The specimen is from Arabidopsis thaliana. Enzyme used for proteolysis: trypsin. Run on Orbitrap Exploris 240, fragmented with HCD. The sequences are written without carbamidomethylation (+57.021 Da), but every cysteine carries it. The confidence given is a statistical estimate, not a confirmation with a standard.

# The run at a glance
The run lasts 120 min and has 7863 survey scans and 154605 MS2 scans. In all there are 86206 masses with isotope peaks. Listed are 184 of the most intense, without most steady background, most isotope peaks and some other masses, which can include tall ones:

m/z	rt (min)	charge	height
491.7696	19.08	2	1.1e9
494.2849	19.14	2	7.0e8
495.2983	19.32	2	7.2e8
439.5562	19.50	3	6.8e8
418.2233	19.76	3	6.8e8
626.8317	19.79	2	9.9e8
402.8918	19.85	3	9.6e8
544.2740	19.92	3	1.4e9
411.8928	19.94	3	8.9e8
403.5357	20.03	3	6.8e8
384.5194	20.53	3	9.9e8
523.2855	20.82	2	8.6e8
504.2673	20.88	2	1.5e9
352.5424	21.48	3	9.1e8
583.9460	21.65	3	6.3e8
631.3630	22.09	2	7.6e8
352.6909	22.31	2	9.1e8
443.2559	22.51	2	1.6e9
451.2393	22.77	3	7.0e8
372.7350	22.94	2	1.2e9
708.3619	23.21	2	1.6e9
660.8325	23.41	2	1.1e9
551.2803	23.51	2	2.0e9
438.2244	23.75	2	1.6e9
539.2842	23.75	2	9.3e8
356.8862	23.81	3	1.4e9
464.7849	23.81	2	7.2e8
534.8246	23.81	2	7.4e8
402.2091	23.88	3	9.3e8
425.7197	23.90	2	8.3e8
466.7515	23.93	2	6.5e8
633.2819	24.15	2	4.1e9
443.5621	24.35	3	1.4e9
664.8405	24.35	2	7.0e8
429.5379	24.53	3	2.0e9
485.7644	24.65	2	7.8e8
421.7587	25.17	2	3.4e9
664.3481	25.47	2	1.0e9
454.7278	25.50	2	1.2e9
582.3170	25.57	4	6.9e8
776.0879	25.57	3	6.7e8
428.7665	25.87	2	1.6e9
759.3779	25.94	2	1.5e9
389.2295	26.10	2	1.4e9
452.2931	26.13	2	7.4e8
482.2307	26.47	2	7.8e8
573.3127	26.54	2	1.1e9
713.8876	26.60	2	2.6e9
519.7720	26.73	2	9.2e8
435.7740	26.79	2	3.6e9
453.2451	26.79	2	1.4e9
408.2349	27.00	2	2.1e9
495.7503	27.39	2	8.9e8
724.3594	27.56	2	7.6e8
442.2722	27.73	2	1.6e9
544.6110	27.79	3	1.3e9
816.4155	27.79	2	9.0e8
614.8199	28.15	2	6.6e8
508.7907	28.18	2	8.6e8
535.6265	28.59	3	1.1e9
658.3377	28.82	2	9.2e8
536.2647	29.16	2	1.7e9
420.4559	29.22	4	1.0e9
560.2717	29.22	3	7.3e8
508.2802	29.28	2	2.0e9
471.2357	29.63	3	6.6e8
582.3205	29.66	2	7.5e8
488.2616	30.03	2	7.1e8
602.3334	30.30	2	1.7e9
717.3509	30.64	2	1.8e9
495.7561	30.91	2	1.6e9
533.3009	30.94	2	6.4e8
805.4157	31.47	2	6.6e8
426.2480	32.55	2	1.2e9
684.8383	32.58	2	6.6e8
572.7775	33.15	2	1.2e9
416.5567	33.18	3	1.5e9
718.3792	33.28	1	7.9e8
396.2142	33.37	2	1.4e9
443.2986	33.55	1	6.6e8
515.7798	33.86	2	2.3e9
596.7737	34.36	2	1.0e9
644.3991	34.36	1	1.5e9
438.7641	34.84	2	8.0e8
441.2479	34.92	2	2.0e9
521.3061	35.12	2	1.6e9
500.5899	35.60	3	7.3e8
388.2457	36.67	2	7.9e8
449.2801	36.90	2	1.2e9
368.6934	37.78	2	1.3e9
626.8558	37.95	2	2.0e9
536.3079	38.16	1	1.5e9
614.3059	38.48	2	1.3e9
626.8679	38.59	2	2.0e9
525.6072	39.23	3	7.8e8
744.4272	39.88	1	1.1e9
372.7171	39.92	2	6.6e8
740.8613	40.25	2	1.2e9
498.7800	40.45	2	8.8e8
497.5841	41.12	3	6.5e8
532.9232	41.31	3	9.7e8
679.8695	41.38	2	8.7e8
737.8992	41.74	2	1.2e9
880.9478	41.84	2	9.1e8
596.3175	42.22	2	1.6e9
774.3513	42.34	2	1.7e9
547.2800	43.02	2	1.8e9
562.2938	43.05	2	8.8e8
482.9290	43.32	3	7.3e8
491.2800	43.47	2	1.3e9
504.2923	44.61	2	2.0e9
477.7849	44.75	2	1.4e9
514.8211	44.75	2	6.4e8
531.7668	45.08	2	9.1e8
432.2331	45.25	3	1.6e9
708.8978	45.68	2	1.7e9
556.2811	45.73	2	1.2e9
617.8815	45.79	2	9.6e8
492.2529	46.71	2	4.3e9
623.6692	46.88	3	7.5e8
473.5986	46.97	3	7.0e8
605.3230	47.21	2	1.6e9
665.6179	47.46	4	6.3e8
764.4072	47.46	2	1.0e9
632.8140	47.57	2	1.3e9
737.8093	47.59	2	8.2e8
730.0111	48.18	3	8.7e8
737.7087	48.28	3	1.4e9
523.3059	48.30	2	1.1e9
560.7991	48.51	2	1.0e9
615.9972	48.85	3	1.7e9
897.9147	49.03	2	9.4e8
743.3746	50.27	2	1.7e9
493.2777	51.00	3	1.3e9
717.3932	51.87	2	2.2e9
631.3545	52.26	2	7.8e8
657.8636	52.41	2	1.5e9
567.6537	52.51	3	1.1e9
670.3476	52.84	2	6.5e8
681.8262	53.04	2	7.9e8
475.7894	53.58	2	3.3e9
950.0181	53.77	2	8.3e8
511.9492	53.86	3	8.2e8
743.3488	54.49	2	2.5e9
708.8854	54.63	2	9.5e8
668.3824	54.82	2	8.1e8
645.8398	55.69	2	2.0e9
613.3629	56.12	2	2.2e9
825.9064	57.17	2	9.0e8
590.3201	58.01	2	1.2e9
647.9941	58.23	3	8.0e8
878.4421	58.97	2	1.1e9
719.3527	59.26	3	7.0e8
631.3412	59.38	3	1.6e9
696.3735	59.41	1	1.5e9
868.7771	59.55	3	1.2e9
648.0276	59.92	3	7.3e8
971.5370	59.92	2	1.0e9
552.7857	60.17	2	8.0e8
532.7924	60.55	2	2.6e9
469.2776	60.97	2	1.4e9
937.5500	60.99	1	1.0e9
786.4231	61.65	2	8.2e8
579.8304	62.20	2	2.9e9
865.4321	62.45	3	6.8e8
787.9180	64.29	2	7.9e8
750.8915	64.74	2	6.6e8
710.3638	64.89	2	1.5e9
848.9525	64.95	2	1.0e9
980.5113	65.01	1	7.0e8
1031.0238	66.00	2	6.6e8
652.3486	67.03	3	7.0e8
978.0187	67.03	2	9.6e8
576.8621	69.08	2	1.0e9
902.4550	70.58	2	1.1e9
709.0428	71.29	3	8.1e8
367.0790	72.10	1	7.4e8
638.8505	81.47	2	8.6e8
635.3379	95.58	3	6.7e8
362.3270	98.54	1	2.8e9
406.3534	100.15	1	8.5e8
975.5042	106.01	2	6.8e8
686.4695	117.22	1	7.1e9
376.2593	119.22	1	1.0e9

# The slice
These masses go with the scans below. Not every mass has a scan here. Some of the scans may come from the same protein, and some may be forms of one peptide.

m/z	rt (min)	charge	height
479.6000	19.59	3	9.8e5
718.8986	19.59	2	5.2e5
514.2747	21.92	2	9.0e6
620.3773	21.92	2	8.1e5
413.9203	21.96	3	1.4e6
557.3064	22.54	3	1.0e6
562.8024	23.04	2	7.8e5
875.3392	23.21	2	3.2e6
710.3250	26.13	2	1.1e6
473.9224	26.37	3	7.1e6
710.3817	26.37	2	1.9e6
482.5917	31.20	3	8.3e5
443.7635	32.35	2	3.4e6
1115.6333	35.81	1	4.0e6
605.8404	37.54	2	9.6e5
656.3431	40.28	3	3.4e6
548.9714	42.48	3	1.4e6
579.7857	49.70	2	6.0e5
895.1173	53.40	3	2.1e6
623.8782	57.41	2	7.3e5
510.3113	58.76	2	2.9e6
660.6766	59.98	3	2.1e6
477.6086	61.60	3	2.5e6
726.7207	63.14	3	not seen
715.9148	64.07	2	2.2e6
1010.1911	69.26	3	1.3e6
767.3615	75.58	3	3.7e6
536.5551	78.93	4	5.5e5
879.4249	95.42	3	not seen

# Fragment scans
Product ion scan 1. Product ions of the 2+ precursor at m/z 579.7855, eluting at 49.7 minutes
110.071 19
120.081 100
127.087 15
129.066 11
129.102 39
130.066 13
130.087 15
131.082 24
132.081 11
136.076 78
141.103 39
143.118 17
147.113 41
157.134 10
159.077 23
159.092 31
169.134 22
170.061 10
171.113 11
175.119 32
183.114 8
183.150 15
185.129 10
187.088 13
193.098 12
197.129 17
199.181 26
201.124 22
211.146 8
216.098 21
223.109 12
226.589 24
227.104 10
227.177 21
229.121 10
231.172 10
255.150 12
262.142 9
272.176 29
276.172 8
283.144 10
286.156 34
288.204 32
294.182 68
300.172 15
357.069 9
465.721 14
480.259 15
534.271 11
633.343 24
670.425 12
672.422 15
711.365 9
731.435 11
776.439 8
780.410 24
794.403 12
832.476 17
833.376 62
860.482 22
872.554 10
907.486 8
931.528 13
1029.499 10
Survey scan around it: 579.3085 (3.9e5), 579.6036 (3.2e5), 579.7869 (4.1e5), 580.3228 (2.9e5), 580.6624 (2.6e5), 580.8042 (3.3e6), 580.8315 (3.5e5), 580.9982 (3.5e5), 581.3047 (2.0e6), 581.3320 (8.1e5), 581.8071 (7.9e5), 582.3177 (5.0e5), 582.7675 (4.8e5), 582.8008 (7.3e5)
Identified fragments: y1 +R = 175.119, y2 +L = 288.204, y4 +MD = 534.271, y5 +V = 633.343, y6 +F = 780.410, b2 +GA = 129.066, b3 +S = 216.098, immonium F = 120.081, immonium Y = 136.076
Rank 1: GASYFVMDLR, 0.99
From: Carboxyl-terminal-processing peptidase 1, chloroplastic (CTPA1, F4KHG6)

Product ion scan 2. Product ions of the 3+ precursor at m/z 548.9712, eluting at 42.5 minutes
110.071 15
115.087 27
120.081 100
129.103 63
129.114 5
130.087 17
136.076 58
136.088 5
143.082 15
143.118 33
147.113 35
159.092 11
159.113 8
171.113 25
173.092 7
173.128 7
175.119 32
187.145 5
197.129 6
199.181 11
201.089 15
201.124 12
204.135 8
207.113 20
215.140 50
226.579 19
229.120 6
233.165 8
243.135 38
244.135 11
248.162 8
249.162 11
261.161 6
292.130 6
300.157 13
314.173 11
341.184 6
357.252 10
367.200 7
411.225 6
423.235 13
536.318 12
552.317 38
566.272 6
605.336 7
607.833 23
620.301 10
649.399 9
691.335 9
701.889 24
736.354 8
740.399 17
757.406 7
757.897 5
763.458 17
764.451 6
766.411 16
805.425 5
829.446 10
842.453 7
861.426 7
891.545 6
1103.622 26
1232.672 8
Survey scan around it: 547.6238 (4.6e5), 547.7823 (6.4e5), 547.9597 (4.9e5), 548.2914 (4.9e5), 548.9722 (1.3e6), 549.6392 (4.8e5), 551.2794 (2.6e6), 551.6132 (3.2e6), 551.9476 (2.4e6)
Identified fragments: y1 +R = 175.119, y3 +TF = 423.235, y4 +I = 536.318, y5 +L = 649.399, y6 +N = 763.458, y7 +K = 891.545, y9 +PD = 1103.622, y9++ = 552.317, y10 +E = 1232.672, y12++ +AV = 701.889, y13++ +E = 766.411, b2 +IE = 243.135, b3 +A = 314.173, y10-H2O++ = 607.833, y13-H2O++ = 757.406, y13-NH3++ = 757.897, b7-H2O = 736.354, a2 = 215.140, int(AV-CO) = 143.118, int(AV) = 171.113, int(EA-CO) = 173.092, int(EA) = 201.089, int(VE-CO) = 201.124, int(VE) = 229.120, int(EAV) = 300.157, int(PDK) = 341.184, immonium F = 120.081, immonium R = 129.114
Rank 1: IEAVEPDKNLITFR, 0.99
From: MLP-like protein 28 (MLP28, Q9SSK9)

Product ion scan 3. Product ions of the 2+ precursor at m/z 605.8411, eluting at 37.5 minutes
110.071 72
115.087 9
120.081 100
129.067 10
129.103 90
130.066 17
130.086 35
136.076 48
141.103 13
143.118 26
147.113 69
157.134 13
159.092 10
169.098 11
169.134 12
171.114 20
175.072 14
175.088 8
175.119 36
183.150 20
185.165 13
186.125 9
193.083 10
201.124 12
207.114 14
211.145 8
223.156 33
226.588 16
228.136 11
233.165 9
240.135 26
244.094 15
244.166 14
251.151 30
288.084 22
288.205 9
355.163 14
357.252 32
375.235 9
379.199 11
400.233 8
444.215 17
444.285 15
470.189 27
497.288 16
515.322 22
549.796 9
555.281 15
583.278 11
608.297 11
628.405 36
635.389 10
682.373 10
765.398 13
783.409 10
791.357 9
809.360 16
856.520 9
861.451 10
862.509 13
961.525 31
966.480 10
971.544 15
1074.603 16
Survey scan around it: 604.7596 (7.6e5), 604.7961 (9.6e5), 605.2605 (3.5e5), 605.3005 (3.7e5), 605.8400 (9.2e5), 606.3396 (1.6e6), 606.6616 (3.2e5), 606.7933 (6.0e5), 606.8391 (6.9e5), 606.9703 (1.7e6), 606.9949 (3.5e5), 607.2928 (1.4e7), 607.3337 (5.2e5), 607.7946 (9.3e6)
Identified fragments: y1 +K = 147.113, y3 +PI = 357.252, y4 +S = 444.285, y5 +A = 515.322, y6 +L = 628.405, y8 +DI = 856.520, y9 +D = 971.544, b2 +[-17.0265]-QK = 240.135, b3 +D = 355.163, b4 +D = 470.189, b5 +I = 583.278, y1-H2O = 129.103, y1-NH3 = 130.086, a5 = 555.281
Rank 1: [-17.0265]-QKDDILASPIK, 0.99
From: Carboxyl-terminal-processing peptidase 1, chloroplastic (CTPA1, F4KHG6)

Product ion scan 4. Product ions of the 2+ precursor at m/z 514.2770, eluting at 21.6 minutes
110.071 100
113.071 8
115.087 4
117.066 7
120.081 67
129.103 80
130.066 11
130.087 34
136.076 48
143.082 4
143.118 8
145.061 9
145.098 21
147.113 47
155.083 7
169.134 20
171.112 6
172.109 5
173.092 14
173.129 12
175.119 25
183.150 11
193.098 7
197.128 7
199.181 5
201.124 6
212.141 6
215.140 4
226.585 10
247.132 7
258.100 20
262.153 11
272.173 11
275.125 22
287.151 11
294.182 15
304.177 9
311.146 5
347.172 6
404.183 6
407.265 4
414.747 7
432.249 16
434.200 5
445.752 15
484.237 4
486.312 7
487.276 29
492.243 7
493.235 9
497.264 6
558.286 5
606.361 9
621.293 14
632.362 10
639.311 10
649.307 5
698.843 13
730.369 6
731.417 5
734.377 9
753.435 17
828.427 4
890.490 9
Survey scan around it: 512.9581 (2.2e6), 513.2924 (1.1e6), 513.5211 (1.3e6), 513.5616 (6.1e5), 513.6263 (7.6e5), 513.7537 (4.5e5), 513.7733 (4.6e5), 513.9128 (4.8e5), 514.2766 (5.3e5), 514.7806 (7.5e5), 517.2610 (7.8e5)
Identified fragments: y1 +K = 147.113, y2 +F = 294.182, y3 +L = 407.265, y5 +AQ = 606.361, y6 +F = 753.435, y7 +H = 890.490, y7++ = 445.752, b2 +HH = 275.125, b4 +FA = 493.235, b5 +Q = 621.293, b5++ = 311.146, b6 +L = 734.377, y1-H2O = 129.103, y1-NH3 = 130.087, b3-H2O = 404.183, a2 = 247.132, int(FAQ) = 347.172, immonium H = 110.071, immonium F = 120.081
Rank 1: HHFAQLFK, 0.99
From: LIM domain-containing protein WLIM2a (WLIN2A, O04193) (or a close relative)

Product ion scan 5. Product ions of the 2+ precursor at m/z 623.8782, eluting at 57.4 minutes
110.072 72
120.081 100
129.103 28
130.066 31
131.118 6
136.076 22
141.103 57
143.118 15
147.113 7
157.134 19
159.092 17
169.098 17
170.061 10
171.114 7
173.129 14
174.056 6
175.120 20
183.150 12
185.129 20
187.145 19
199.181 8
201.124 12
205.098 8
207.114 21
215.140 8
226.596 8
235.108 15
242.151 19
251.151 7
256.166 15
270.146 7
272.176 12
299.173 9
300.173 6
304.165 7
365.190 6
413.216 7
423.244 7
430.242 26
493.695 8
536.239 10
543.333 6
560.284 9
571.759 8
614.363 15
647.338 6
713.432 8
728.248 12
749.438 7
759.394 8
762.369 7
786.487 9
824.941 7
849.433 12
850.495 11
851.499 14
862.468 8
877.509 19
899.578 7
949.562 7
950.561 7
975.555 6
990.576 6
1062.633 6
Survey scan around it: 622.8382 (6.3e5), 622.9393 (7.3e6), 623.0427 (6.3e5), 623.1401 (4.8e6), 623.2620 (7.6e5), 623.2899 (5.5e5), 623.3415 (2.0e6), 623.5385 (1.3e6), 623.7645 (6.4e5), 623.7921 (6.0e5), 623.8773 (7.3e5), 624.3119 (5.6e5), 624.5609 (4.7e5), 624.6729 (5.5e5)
Identified fragments: y1 +R = 175.120, y6 = 786.487, y7 +L = 899.578, b2 +AY = 235.108, a2 = 207.114, immonium Y = 136.076
Rank 1: AYLLKLQEIR, 0.15; alternatively SFLLTIQVTPK, 0.15
Different peptides fit this precursor.

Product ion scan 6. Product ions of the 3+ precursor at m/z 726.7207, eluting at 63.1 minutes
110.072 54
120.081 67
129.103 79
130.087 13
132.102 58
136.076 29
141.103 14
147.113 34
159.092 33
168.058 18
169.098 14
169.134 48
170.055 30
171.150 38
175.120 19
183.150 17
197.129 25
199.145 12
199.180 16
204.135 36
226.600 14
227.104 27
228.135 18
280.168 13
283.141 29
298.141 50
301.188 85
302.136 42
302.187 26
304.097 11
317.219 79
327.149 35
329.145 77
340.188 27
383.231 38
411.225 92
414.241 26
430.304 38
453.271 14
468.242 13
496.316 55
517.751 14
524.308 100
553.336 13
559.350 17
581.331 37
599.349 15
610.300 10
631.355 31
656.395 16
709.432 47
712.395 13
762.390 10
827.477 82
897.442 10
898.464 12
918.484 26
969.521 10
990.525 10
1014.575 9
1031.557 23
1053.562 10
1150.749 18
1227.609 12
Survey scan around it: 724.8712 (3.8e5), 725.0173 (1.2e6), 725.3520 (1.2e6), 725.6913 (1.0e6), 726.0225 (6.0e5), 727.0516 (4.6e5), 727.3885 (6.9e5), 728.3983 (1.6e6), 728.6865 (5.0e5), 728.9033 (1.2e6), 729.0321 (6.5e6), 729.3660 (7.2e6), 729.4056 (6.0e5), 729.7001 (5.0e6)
Identified fragments: y1 +K = 147.113, y6 = 762.390, y8 +GV = 918.484, y9 +L = 1031.557, b7 = 897.442, b8++ +H = 517.751, y1-H2O = 129.103, y1-NH3 = 130.087, immonium H = 110.072, immonium F = 120.081, immonium Y = 136.076
Rank 1: KYFEDLTHLLGVQVQEMK, 0.90
From: Peroxisomal membrane protein PEX14 (PEX14, Q9FXT6)

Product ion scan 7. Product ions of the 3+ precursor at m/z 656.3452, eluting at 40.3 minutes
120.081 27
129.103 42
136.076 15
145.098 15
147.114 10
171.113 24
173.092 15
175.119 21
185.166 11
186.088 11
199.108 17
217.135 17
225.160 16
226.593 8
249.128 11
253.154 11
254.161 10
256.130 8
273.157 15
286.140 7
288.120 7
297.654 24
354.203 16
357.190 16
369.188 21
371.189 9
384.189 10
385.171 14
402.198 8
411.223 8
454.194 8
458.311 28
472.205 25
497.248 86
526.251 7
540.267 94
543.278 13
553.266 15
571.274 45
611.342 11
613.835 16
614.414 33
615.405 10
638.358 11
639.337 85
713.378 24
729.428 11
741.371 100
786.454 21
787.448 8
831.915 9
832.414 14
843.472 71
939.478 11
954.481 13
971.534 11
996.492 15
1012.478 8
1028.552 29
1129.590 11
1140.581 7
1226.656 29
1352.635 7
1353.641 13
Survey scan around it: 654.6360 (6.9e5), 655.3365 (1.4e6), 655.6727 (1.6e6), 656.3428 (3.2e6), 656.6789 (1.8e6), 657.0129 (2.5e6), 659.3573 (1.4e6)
Identified fragments: y1 +R = 175.119, y4 +GLL = 458.311, y7 +DGV = 729.428, y8 +G = 786.454, y9 +G = 843.472, y10 +Q = 971.534, y11 +G = 1028.552, y12 +T = 1129.590, y13 +P = 1226.656, y13++ = 613.835, b2 +RP = 254.161, b3 +D = 369.188, b4 +Q = 497.248, b4++ = 249.128, b5++ +P = 297.654, b6 +F = 741.371, b6++ = 371.189, b8 +PT = 939.478, b9 +G = 996.492, b13 = 1353.641, a6 = 713.378, int(GL) = 171.113, int(GQ) = 186.088, int(PT) = 199.108, int(PTG) = 256.130, int(PTGQ) = 384.189, immonium F = 120.081
Rank 1: RPDQPFPTGQGGDGVGLLR, 0.99
From: Coatomer subunit delta (At5g05010, Q93Y22)

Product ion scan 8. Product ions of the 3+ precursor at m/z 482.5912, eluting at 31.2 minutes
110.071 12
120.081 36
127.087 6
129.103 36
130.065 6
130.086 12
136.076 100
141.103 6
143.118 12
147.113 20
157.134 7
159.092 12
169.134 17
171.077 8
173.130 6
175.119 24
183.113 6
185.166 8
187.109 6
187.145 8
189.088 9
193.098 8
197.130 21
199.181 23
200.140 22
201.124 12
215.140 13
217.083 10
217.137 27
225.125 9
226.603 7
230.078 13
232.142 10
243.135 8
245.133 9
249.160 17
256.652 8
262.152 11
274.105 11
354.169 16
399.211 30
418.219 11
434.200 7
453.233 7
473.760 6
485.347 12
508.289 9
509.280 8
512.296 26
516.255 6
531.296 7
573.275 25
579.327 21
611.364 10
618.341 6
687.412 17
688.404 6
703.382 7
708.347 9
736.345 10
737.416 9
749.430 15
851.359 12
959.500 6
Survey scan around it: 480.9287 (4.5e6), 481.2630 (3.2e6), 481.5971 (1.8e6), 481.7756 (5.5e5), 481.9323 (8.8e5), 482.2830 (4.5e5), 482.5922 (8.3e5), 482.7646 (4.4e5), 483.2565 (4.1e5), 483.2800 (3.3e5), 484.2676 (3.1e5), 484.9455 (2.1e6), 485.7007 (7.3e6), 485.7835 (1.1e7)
Identified fragments: y1 +K = 147.113, y4 +PLK = 485.347, y8 = 959.500, b2 +IM = 245.133, y1-H2O = 129.103, y1-NH3 = 130.086, a2 = 217.137
Rank 1: IMLEEETDPLKK, 0.90
From: Peroxisomal membrane protein PEX14 (PEX14, Q9FXT6)

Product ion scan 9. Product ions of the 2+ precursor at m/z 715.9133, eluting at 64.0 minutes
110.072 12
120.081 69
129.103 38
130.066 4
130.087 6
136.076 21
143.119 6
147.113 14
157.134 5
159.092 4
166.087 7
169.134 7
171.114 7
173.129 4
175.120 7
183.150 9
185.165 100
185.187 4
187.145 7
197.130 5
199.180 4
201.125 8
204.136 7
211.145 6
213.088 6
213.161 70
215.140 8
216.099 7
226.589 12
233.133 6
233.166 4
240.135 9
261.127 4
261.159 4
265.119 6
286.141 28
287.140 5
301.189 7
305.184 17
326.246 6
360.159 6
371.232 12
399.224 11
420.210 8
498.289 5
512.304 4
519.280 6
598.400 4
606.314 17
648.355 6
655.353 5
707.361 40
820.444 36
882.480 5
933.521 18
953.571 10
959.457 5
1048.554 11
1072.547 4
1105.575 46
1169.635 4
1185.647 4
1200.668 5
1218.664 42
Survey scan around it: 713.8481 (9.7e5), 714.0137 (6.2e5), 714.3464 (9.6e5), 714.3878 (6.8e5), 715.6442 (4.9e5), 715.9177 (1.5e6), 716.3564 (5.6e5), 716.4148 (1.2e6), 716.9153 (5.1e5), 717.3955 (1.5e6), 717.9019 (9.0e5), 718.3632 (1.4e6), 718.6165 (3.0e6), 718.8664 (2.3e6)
Identified fragments: y1 +K = 147.113, y3 +GT = 305.184, y4 +N[+0.9840] = 420.210, y5 +V = 519.280, y6 +S = 606.314, y7 +T = 707.361, y8 +I = 820.444, y9 +I = 933.521, y10 +D = 1048.554, y11 +G = 1105.575, y12 +L = 1218.664, b2 +LV = 213.161, b3 +L = 326.246, b5 +GD = 498.289, y1-H2O = 129.103, y1-NH3 = 130.087, a2 = 185.165, int(LG-CO) = 143.119, int(LG) = 171.114, int(IT-CO) = 187.145, int(IT-H2O) = 197.130, int(IT) = 215.140, int(LGD) = 286.141, int(LGDI) = 399.224
Rank 1: LVLGDIITSVN[+0.9840]GTK, 0.99
From: Protease Do-like 1, chloroplastic (DEGP1, O22609)

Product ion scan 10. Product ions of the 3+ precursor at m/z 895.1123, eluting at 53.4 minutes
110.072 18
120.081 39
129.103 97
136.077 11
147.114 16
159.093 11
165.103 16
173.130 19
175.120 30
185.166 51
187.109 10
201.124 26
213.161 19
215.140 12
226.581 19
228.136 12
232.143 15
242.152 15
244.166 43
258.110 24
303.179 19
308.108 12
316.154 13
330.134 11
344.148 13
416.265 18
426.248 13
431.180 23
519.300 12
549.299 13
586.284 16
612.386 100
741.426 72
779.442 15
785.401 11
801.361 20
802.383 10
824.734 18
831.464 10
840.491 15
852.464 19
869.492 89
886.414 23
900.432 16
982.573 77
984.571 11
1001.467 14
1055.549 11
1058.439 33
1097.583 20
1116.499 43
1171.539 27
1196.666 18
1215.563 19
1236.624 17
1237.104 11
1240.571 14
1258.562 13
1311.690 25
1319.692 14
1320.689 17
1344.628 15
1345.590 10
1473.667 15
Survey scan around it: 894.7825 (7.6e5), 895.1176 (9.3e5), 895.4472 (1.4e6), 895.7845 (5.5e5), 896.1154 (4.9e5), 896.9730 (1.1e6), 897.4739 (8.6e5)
Identified fragments: y1 +K = 147.114, y2 +P = 244.166, y4 +FQ = 519.300, y6 +EH = 785.401, y7 +D = 900.432, y8 +T = 1001.467, y9 +D = 1116.499, y10 +V = 1215.563, y11 +E = 1344.628, y12 +E = 1473.667, b2 +VL = 213.161, b7 = 741.426, b8 +V = 840.491, b10 +QE = 1097.583, b10++ = 549.299, y1-H2O = 129.103, a2 = 185.166, int(VDT) = 316.154, int(EDV) = 344.148, int(VDTD) = 431.180, immonium H = 110.072, immonium F = 120.081
Rank 1: VLKGEDVVQEIEEVDTDEHFQPK, 0.99
From: Peptidyl-prolyl cis-trans isomerase CYP21-4 (CYP21-4, Q9C835)

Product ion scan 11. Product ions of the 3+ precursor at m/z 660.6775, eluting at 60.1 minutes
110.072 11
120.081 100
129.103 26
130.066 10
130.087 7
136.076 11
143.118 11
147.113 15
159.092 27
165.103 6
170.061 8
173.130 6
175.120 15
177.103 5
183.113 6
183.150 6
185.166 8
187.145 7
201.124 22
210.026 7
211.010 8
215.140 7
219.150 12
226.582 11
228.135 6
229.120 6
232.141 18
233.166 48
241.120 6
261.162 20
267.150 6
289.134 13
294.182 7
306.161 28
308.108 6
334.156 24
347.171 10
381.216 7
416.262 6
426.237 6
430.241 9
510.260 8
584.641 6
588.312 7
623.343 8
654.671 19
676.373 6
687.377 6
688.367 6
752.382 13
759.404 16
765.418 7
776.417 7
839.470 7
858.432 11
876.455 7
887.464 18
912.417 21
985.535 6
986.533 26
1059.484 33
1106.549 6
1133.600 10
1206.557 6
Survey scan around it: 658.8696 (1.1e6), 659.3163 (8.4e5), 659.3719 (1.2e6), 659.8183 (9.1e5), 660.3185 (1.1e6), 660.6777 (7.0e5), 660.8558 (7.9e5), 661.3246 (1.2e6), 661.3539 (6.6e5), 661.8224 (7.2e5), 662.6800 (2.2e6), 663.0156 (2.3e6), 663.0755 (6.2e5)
Identified fragments: -
Rank 1: no reliable match

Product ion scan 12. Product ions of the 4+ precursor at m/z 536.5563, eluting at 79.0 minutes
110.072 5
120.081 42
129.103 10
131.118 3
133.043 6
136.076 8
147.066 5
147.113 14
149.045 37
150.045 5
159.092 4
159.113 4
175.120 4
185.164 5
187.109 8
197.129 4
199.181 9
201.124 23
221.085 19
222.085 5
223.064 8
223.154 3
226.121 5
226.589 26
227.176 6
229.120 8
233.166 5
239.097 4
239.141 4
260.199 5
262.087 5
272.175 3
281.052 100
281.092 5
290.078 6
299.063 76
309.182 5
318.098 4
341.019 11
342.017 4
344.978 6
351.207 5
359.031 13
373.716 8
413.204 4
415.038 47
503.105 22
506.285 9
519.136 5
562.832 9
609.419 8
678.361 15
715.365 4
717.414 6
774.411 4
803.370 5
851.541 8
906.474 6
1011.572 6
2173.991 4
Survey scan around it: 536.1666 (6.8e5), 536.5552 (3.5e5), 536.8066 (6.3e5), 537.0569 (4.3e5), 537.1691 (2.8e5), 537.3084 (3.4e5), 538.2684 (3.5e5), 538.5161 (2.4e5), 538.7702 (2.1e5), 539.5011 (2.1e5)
Identified fragments: y1 +K = 147.113, y2 +L = 260.199, y7 = 851.541, y8 +C = 1011.572, y8++ = 506.285, y9++ +L = 562.832, b2 +LI = 227.176, b6 = 678.361, b8 +ID = 906.474, y1-H2O = 129.103, a2 = 199.181, immonium H = 110.072, immonium C(cam) = 133.043
Rank 1: LIHEANIDLLCELVHILK, 0.90
From: Conserved oligomeric Golgi complex subunit 3 (COG3, F4HQ84)

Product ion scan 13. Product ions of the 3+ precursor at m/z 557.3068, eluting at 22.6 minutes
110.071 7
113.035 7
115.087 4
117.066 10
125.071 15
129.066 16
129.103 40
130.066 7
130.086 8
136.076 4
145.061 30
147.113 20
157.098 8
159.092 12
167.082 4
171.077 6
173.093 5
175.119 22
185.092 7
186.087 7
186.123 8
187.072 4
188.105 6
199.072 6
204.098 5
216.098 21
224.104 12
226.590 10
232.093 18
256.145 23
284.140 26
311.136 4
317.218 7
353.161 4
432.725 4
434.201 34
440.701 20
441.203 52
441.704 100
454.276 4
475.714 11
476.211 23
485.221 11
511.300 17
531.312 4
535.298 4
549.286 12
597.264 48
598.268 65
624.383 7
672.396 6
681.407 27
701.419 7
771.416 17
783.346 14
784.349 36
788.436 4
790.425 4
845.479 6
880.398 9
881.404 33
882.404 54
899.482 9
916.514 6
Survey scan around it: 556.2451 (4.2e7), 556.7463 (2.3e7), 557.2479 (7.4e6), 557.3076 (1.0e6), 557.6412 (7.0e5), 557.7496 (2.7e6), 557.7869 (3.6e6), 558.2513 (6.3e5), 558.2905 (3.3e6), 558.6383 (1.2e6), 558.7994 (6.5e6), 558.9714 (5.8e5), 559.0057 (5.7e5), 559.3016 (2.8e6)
Identified fragments: y1 +K = 147.113, y16++ = 771.416, y1-H2O = 129.103, y1-NH3 = 130.086, b4-NH3++ = 185.092
Rank 1: KADAKPSLAEEAVAAAK, 0.45
From: Peroxisomal membrane protein PEX14 (PEX14, Q9FXT6), if the peptide is right

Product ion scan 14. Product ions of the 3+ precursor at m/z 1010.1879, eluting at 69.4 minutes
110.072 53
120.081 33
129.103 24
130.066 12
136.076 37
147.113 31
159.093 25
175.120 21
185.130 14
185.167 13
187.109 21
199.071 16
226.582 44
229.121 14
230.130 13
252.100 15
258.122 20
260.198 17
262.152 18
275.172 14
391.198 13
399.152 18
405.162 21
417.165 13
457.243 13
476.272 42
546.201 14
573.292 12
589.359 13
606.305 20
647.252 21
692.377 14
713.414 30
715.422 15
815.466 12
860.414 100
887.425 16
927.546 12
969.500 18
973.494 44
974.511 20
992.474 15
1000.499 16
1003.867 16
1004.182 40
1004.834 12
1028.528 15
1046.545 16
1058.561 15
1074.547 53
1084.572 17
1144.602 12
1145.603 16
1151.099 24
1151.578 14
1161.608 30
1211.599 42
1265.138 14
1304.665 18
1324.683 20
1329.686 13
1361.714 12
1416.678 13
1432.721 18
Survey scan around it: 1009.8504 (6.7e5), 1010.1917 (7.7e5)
Identified fragments: y1 +R = 175.120, y2 +S = 262.152, y3 +E = 391.198, y8 = 860.414, y9 +L = 973.494, y10 +T = 1074.547, y11 +H = 1211.599, y11++ = 606.305, y12 +I = 1324.683, y21++ = 1151.099, y23++ +N[+0.9840]L = 1265.138, y24++ +E = 1329.686, b2 +WA = 258.122, b18++ = 1028.528, b17-NH3++ = 969.500, a2 = 230.130, p-H2O+++ = 1004.182, int(AI) = 185.130, int(N[+0.9840]L) = 229.121, immonium H = 110.072, immonium Y = 136.076, immonium W = 159.093
Rank 1: WAIEN[+0.9840]LADKGDTIYIIHTLPLSGDESR, 0.40; alternatively WAIENLADKGDTIYIIHTLPLSGDESR at M+1, 0.15
The 1 Da shift has two readings: isotope or deamidation.
From: hypothetical protein (AXX17_At3g48390, A0A384LEC5), if the peptide is right

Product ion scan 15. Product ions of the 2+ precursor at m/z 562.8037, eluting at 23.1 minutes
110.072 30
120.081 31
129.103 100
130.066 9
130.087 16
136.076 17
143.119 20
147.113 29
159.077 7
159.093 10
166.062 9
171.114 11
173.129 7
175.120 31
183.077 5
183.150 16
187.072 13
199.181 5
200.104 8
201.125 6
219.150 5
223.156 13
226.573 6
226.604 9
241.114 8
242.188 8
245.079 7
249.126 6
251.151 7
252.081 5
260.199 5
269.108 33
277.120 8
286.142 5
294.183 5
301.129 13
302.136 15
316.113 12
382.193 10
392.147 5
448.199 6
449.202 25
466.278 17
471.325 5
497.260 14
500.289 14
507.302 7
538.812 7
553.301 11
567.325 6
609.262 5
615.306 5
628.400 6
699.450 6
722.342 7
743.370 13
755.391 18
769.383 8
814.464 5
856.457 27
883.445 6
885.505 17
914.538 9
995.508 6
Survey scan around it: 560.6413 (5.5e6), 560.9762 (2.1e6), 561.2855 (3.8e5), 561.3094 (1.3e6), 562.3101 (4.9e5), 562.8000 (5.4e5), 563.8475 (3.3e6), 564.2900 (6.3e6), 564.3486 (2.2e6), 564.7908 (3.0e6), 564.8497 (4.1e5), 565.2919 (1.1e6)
Identified fragments: y1 +R = 175.120, y4 +PPP = 466.278, y5 +T = 567.325, y7 +GM = 755.391, y8 +Q = 883.445, b2 +GI = 171.114, a2 = 143.119
Rank 1: GIAQGMTPPPR, 0.90
From: Phosphatidate cytidylyltransferase 5, chloroplastic (CDS5, Q9M001)

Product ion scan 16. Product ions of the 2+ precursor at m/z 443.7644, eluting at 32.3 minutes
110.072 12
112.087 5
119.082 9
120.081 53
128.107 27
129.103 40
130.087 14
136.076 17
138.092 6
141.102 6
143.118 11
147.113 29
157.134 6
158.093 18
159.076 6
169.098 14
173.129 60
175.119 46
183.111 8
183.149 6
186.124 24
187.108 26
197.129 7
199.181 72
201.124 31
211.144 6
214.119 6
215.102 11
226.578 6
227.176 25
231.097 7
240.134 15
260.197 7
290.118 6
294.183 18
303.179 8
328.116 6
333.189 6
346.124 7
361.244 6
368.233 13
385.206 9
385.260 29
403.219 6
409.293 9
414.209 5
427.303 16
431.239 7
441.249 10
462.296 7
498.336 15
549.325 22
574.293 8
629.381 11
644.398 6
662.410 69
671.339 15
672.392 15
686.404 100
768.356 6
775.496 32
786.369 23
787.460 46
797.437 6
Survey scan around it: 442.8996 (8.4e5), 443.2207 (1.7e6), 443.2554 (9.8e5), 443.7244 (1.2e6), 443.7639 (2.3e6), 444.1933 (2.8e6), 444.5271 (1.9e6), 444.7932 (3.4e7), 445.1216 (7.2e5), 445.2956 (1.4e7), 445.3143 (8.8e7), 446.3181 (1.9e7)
Identified fragments: y1 +R = 175.119, y3 +PL = 385.260, y4 +I = 498.336, y5 +M = 629.381, y6 +G = 686.404, b2 +VT = 201.124, y1-NH3 = 158.093, y3-NH3 = 368.233, b2-H2O = 183.111, b3-H2O = 240.134, a2 = 173.129, int(TGM) = 290.118, immonium R-NH3 = 112.087
Rank 1: VTGMIPLR, 0.95
From: Coatomer subunit delta (At5g05010, Q93Y22)

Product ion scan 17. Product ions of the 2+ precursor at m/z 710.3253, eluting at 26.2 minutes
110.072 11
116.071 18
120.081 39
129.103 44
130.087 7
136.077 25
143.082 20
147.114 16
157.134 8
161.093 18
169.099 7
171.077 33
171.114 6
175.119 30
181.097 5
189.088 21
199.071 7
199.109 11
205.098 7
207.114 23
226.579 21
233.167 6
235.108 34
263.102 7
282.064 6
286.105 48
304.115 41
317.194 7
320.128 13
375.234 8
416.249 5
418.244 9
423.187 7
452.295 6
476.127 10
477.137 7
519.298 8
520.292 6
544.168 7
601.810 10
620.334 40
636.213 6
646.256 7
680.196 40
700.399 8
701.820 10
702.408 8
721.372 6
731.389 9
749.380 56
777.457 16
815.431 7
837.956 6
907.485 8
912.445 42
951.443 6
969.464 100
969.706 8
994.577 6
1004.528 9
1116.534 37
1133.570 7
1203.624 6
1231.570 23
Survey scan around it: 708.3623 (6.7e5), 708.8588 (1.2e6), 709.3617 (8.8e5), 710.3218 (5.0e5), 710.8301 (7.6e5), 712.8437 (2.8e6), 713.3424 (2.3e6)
Identified fragments: y1 +R = 175.119, y3 +AA = 317.194, y4 +T = 418.244, y5 +T = 519.298, y6 +T = 620.334, y7 +E = 749.380, y8 +Y = 912.445, y9 +G = 969.464, y10 +F = 1116.534, y11 +D = 1231.570, b2 +ST = 189.088, b3 +D = 304.115, y9-H2O = 951.443, b2-H2O = 171.077, b3-H2O = 286.105, a2 = 161.093, p-NH3++ = 701.820, int(AA) = 143.082, int(FG) = 205.098, int(DF-CO) = 235.108, int(DF) = 263.102, int(DFG) = 320.128, immonium F = 120.081, immonium Y = 136.077
Rank 1: STDFGYETTTAAR, 0.99
From: Peroxisomal membrane protein PEX14 (PEX14, Q9FXT6)

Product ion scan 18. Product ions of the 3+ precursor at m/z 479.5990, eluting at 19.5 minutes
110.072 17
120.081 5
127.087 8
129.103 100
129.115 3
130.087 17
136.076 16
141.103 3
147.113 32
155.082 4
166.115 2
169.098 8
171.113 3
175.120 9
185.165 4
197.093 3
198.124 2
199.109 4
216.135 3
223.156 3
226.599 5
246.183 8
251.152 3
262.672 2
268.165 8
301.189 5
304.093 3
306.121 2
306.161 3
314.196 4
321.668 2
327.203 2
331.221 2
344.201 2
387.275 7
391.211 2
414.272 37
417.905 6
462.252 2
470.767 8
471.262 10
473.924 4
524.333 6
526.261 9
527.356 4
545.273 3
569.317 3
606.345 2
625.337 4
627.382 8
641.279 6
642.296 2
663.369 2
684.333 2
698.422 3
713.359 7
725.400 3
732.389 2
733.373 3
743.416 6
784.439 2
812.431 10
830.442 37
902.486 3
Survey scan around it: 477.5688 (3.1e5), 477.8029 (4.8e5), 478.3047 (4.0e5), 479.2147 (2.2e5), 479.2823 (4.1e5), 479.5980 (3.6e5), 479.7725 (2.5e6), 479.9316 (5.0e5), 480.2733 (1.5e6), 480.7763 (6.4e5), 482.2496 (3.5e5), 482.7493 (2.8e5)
Identified fragments: y1 +R = 175.120, y3 +VI = 387.275, y4 +H = 524.333, y4++ = 262.672, y5++ +Y = 344.201, y7 +TN = 902.486, y10+++ +HIV = 417.905, b3-NH3 = 306.121, b7-H2O = 732.389, b7-NH3 = 733.373, p-NH3+++ = 473.924, immonium H = 110.072, immonium R = 129.115, immonium Y = 136.076
Rank 1: QGHIVTNYHVIR, 0.90
From: Protease Do-like 1, chloroplastic (DEGP1, O22609)

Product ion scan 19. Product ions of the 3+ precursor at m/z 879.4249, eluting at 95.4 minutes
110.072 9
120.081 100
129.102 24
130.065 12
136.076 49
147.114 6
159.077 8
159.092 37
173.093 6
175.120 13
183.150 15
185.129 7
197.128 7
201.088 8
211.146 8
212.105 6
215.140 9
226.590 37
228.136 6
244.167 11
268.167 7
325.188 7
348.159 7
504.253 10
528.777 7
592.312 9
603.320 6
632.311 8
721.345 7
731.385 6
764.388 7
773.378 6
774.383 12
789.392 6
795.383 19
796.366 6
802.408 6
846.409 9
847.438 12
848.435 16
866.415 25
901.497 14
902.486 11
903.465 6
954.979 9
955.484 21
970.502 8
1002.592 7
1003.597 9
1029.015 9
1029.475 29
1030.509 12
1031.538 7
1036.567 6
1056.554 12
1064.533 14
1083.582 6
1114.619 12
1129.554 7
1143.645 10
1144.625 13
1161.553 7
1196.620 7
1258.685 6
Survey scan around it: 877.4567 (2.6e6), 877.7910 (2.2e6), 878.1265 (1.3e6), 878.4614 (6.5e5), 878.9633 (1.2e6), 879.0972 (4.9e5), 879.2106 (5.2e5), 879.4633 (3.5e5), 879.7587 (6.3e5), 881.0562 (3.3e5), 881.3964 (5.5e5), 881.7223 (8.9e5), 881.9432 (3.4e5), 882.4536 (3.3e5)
Identified fragments: y1 +R = 175.120, y5 = 504.253, y6 +Q = 632.311, y7 +Y = 795.383, y8 +A = 866.415, y9 +Y = 1029.475, b11 = 970.502, b12 +L = 1083.582, b13-H2O = 1196.620, int(GGL) = 228.136, immonium F = 120.081, immonium Y = 136.076
Rank 1: GPSMVTGGLIGLMGGFMYAYQNSAGR at M+1, 0.90
From: At4g16450 (DL4250W, Q84W12)

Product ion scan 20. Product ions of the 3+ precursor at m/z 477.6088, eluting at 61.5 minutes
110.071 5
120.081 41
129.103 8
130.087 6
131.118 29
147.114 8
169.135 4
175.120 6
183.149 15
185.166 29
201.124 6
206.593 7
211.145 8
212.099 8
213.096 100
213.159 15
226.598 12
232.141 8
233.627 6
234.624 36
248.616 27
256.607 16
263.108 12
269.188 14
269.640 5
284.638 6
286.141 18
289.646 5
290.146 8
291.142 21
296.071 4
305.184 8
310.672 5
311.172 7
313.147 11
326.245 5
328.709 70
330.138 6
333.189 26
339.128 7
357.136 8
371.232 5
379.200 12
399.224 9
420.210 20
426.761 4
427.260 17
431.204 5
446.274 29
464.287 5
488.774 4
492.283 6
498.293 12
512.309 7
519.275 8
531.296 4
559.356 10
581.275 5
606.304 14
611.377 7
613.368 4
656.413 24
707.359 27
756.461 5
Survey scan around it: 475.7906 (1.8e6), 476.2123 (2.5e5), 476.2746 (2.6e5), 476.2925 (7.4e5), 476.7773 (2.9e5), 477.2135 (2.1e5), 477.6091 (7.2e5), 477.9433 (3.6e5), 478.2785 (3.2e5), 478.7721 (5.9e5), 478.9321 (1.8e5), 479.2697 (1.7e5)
Same neutral mass as scan 9, in a different charge state, but 3 min earlier. Recurring here: scan 9's b3, b5, y1, y3, y4, y5, y6 and y7.
Identified fragments: y1 +K = 147.114, y3 +GT = 305.184, y4 +N[+0.9840] = 420.210, y5 +V = 519.275, y6 +S = 606.304, y7 +T = 707.359, b2 +LV = 213.159, b3 +L = 326.245, b5 +GD = 498.293, b6 +I = 611.377, y1-H2O = 129.103, y1-NH3 = 130.087, a2 = 185.166
Rank 1: LVLGDIITSVN[+0.9840]GTK, 0.99
From: Protease Do-like 1, chloroplastic (DEGP1, O22609)

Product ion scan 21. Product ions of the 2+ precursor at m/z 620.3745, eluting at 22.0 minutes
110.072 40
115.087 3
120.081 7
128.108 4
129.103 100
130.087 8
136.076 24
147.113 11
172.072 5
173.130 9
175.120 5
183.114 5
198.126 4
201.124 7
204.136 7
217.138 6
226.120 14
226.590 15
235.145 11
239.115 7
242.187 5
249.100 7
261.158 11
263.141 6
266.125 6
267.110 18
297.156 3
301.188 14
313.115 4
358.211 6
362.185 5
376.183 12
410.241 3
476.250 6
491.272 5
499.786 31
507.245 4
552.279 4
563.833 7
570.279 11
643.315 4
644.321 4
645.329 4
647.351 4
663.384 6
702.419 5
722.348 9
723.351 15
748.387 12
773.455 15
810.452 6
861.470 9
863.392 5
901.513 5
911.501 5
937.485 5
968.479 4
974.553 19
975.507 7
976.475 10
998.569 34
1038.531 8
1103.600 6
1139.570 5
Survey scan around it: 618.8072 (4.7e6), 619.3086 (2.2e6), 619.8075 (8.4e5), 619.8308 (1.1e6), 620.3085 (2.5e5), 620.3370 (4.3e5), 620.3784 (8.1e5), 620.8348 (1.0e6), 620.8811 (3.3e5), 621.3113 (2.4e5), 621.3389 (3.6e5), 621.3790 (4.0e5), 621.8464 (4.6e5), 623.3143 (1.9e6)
Identified fragments: y1 +K = 147.113, y4 +NQS = 476.250, y6 +LL = 702.419, y7 +A = 773.455, y8 +Q = 901.513, y9 +P = 998.569, y9++ = 499.786, y10++ +K = 563.833, b2 +IK = 242.187, y1-H2O = 129.103, y1-NH3 = 130.087, y9-NH3++ = 491.272, b5-NH3++ = 261.158, int(PQA) = 297.156, int(PQAL) = 410.241
Rank 1: IKPQALLNQSK, 0.99
From: Peptidyl-prolyl cis-trans isomerase CYP21-4 (CYP21-4, Q9C835)

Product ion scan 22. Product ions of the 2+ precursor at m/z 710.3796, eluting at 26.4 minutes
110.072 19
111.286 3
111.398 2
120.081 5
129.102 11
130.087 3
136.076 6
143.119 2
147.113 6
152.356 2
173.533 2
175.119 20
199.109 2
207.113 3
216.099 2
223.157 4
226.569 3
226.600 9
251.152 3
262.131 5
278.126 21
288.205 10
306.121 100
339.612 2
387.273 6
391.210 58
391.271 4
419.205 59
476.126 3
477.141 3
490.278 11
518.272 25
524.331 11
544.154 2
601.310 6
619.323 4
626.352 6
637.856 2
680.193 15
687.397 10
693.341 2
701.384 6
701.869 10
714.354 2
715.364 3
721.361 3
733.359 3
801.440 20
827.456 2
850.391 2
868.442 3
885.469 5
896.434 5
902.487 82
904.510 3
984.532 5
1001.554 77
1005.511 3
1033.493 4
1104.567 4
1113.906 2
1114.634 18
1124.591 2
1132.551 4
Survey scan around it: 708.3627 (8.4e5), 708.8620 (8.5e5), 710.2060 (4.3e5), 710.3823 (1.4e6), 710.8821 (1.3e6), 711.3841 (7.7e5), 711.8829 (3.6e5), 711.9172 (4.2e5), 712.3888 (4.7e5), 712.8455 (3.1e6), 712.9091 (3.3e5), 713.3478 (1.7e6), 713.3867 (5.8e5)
Against scan 18, this peptide measures about 17.03 Da lighter. Shared peaks include that scan's y1, y3, y4 and y7.
Identified fragments: y1 +R = 175.119, y2 +I = 288.205, y3 +V = 387.273, y4 +H = 524.331, y5 +Y = 687.397, y6 +N = 801.440, y7 +T = 902.487, y8 +V = 1001.554, y9 +I = 1114.634, y10++ +H = 626.352, b3 +[-17.0265]-QGH = 306.121, b4 +I = 419.205, b5 +V = 518.272, b6 +T = 619.323, b7 +N = 733.359, b8 +Y = 896.434, b9 +H = 1033.493, b10 +V = 1132.551, y7-NH3 = 885.469, y8-NH3 = 984.532, b6-H2O = 601.310, a3 = 278.126, a4 = 391.210, a5 = 490.278, a10 = 1104.567, p-H2O++ = 701.384, p-NH3++ = 701.869, int(TN) = 216.099, int(HI-CO) = 223.157, int(HI) = 251.152, immonium H = 110.072, immonium Y = 136.076
Rank 1: [-17.0265]-QGHIVTNYHVIR, 0.99
From: Protease Do-like 1, chloroplastic (DEGP1, O22609)

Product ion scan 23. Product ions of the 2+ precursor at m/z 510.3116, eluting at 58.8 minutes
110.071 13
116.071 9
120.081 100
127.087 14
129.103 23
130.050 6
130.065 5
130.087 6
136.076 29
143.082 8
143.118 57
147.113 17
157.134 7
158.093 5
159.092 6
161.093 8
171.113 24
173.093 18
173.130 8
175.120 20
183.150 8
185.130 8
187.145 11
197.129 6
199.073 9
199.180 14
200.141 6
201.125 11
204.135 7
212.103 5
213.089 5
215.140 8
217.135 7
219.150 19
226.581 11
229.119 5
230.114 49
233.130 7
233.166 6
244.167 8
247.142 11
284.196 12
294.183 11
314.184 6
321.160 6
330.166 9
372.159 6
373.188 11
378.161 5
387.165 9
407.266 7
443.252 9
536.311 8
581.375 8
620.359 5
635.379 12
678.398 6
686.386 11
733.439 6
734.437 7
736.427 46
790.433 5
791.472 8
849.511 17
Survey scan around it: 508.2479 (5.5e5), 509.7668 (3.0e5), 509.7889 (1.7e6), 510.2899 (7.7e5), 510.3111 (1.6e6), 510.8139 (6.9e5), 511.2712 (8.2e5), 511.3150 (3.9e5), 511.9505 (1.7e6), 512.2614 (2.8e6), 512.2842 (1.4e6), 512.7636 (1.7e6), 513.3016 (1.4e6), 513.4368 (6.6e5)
Identified fragments: y1 +K = 147.113, y2 +F = 294.183, y3 +L = 407.266, y4 +E = 536.311, y5 +V = 635.379, y6 +T = 736.427, y7 +I = 849.511, b2 +GL = 171.113, b3 +I = 284.196, y1-H2O = 129.103, y1-NH3 = 130.087, a2 = 143.118, int(TVE) = 330.166, int(ITVE) = 443.252, immonium F = 120.081
Rank 1: GLITVELFK, 0.99
From: Peptidyl-prolyl cis-trans isomerase CYP21-4 (CYP21-4, Q9C835)

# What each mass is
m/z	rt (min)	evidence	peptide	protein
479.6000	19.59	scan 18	QGHIVTNYHVIR	DEGP1
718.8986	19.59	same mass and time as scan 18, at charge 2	QGHIVTNYHVIR	DEGP1
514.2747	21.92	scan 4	HHFAQLFK	WLIN2A (or a close relative)
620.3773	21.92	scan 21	IKPQALLNQSK	CYP21-4
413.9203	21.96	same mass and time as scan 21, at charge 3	IKPQALLNQSK	CYP21-4
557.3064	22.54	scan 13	KADAKPSLAEEAVAAAK (only a guess)	PEX14, if the peptide is right
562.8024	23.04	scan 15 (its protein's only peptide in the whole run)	GIAQGMTPPPR	CDS5 (rests on one peptide)
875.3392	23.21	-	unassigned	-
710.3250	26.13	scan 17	STDFGYETTTAAR	PEX14
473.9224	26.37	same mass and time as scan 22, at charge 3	[-17.0265]-QGHIVTNYHVIR	DEGP1
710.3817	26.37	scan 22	[-17.0265]-QGHIVTNYHVIR	DEGP1
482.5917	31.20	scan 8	IMLEEETDPLKK	PEX14
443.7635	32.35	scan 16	VTGMIPLR	At5g05010
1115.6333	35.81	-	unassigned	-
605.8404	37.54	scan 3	[-17.0265]-QKDDILASPIK	CTPA1
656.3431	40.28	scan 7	RPDQPFPTGQGGDGVGLLR	At5g05010
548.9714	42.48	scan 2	IEAVEPDKNLITFR	MLP28
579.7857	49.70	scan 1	GASYFVMDLR	CTPA1
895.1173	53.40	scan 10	VLKGEDVVQEIEEVDTDEHFQPK	CYP21-4
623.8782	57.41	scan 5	AYLLKLQEIR (only a guess)	-
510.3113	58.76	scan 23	GLITVELFK	CYP21-4
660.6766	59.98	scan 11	unassigned	-
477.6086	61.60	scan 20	LVLGDIITSVN[+0.9840]GTK	DEGP1
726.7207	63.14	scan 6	KYFEDLTHLLGVQVQEMK	PEX14
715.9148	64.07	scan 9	LVLGDIITSVN[+0.9840]GTK	DEGP1
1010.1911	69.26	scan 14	WAIEN[+0.9840]LADKGDTIYIIHTLPLSGDESR (only a guess)	hypothetical protein (A0A384LEC5), if the peptide is right
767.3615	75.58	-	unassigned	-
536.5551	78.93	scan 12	LIHEANIDLLCELVHILK	COG3
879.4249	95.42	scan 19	GPSMVTGGLIGLMGGFMYAYQNSAGR at M+1	At4g16450 (Q84W12)

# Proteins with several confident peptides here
- Scans 1 and 3: 2 peptides of Carboxyl-terminal-processing peptidase 1, chloroplastic (CTPA1, F4KHG6). These scans cover residues 150-160 and 334-343 of its 489 residues.
- Scans 6, 8 and 17: 3 peptides of Peroxisomal membrane protein PEX14 (PEX14, Q9FXT6). These scans cover residues 188-199, 240-257 and 394-406 of its 507 residues. Scan 13 may belong here too.
- Scans 7 and 16: 2 peptides of Coatomer subunit delta (At5g05010, Q93Y22). These scans cover residues 359-377 and 497-504 of its 527 residues.
- Scans 9, 18, 20 and 22: 2 peptides of Protease Do-like 1, chloroplastic (DEGP1, O22609). These scans cover residues 165-176 and 382-395 of its 439 residues.
- Scans 10, 21 and 23: 3 peptides of Peptidyl-prolyl cis-trans isomerase CYP21-4 (CYP21-4, Q9C835). These scans cover residues 4-14, 90-98 and 200-222 of its 236 residues.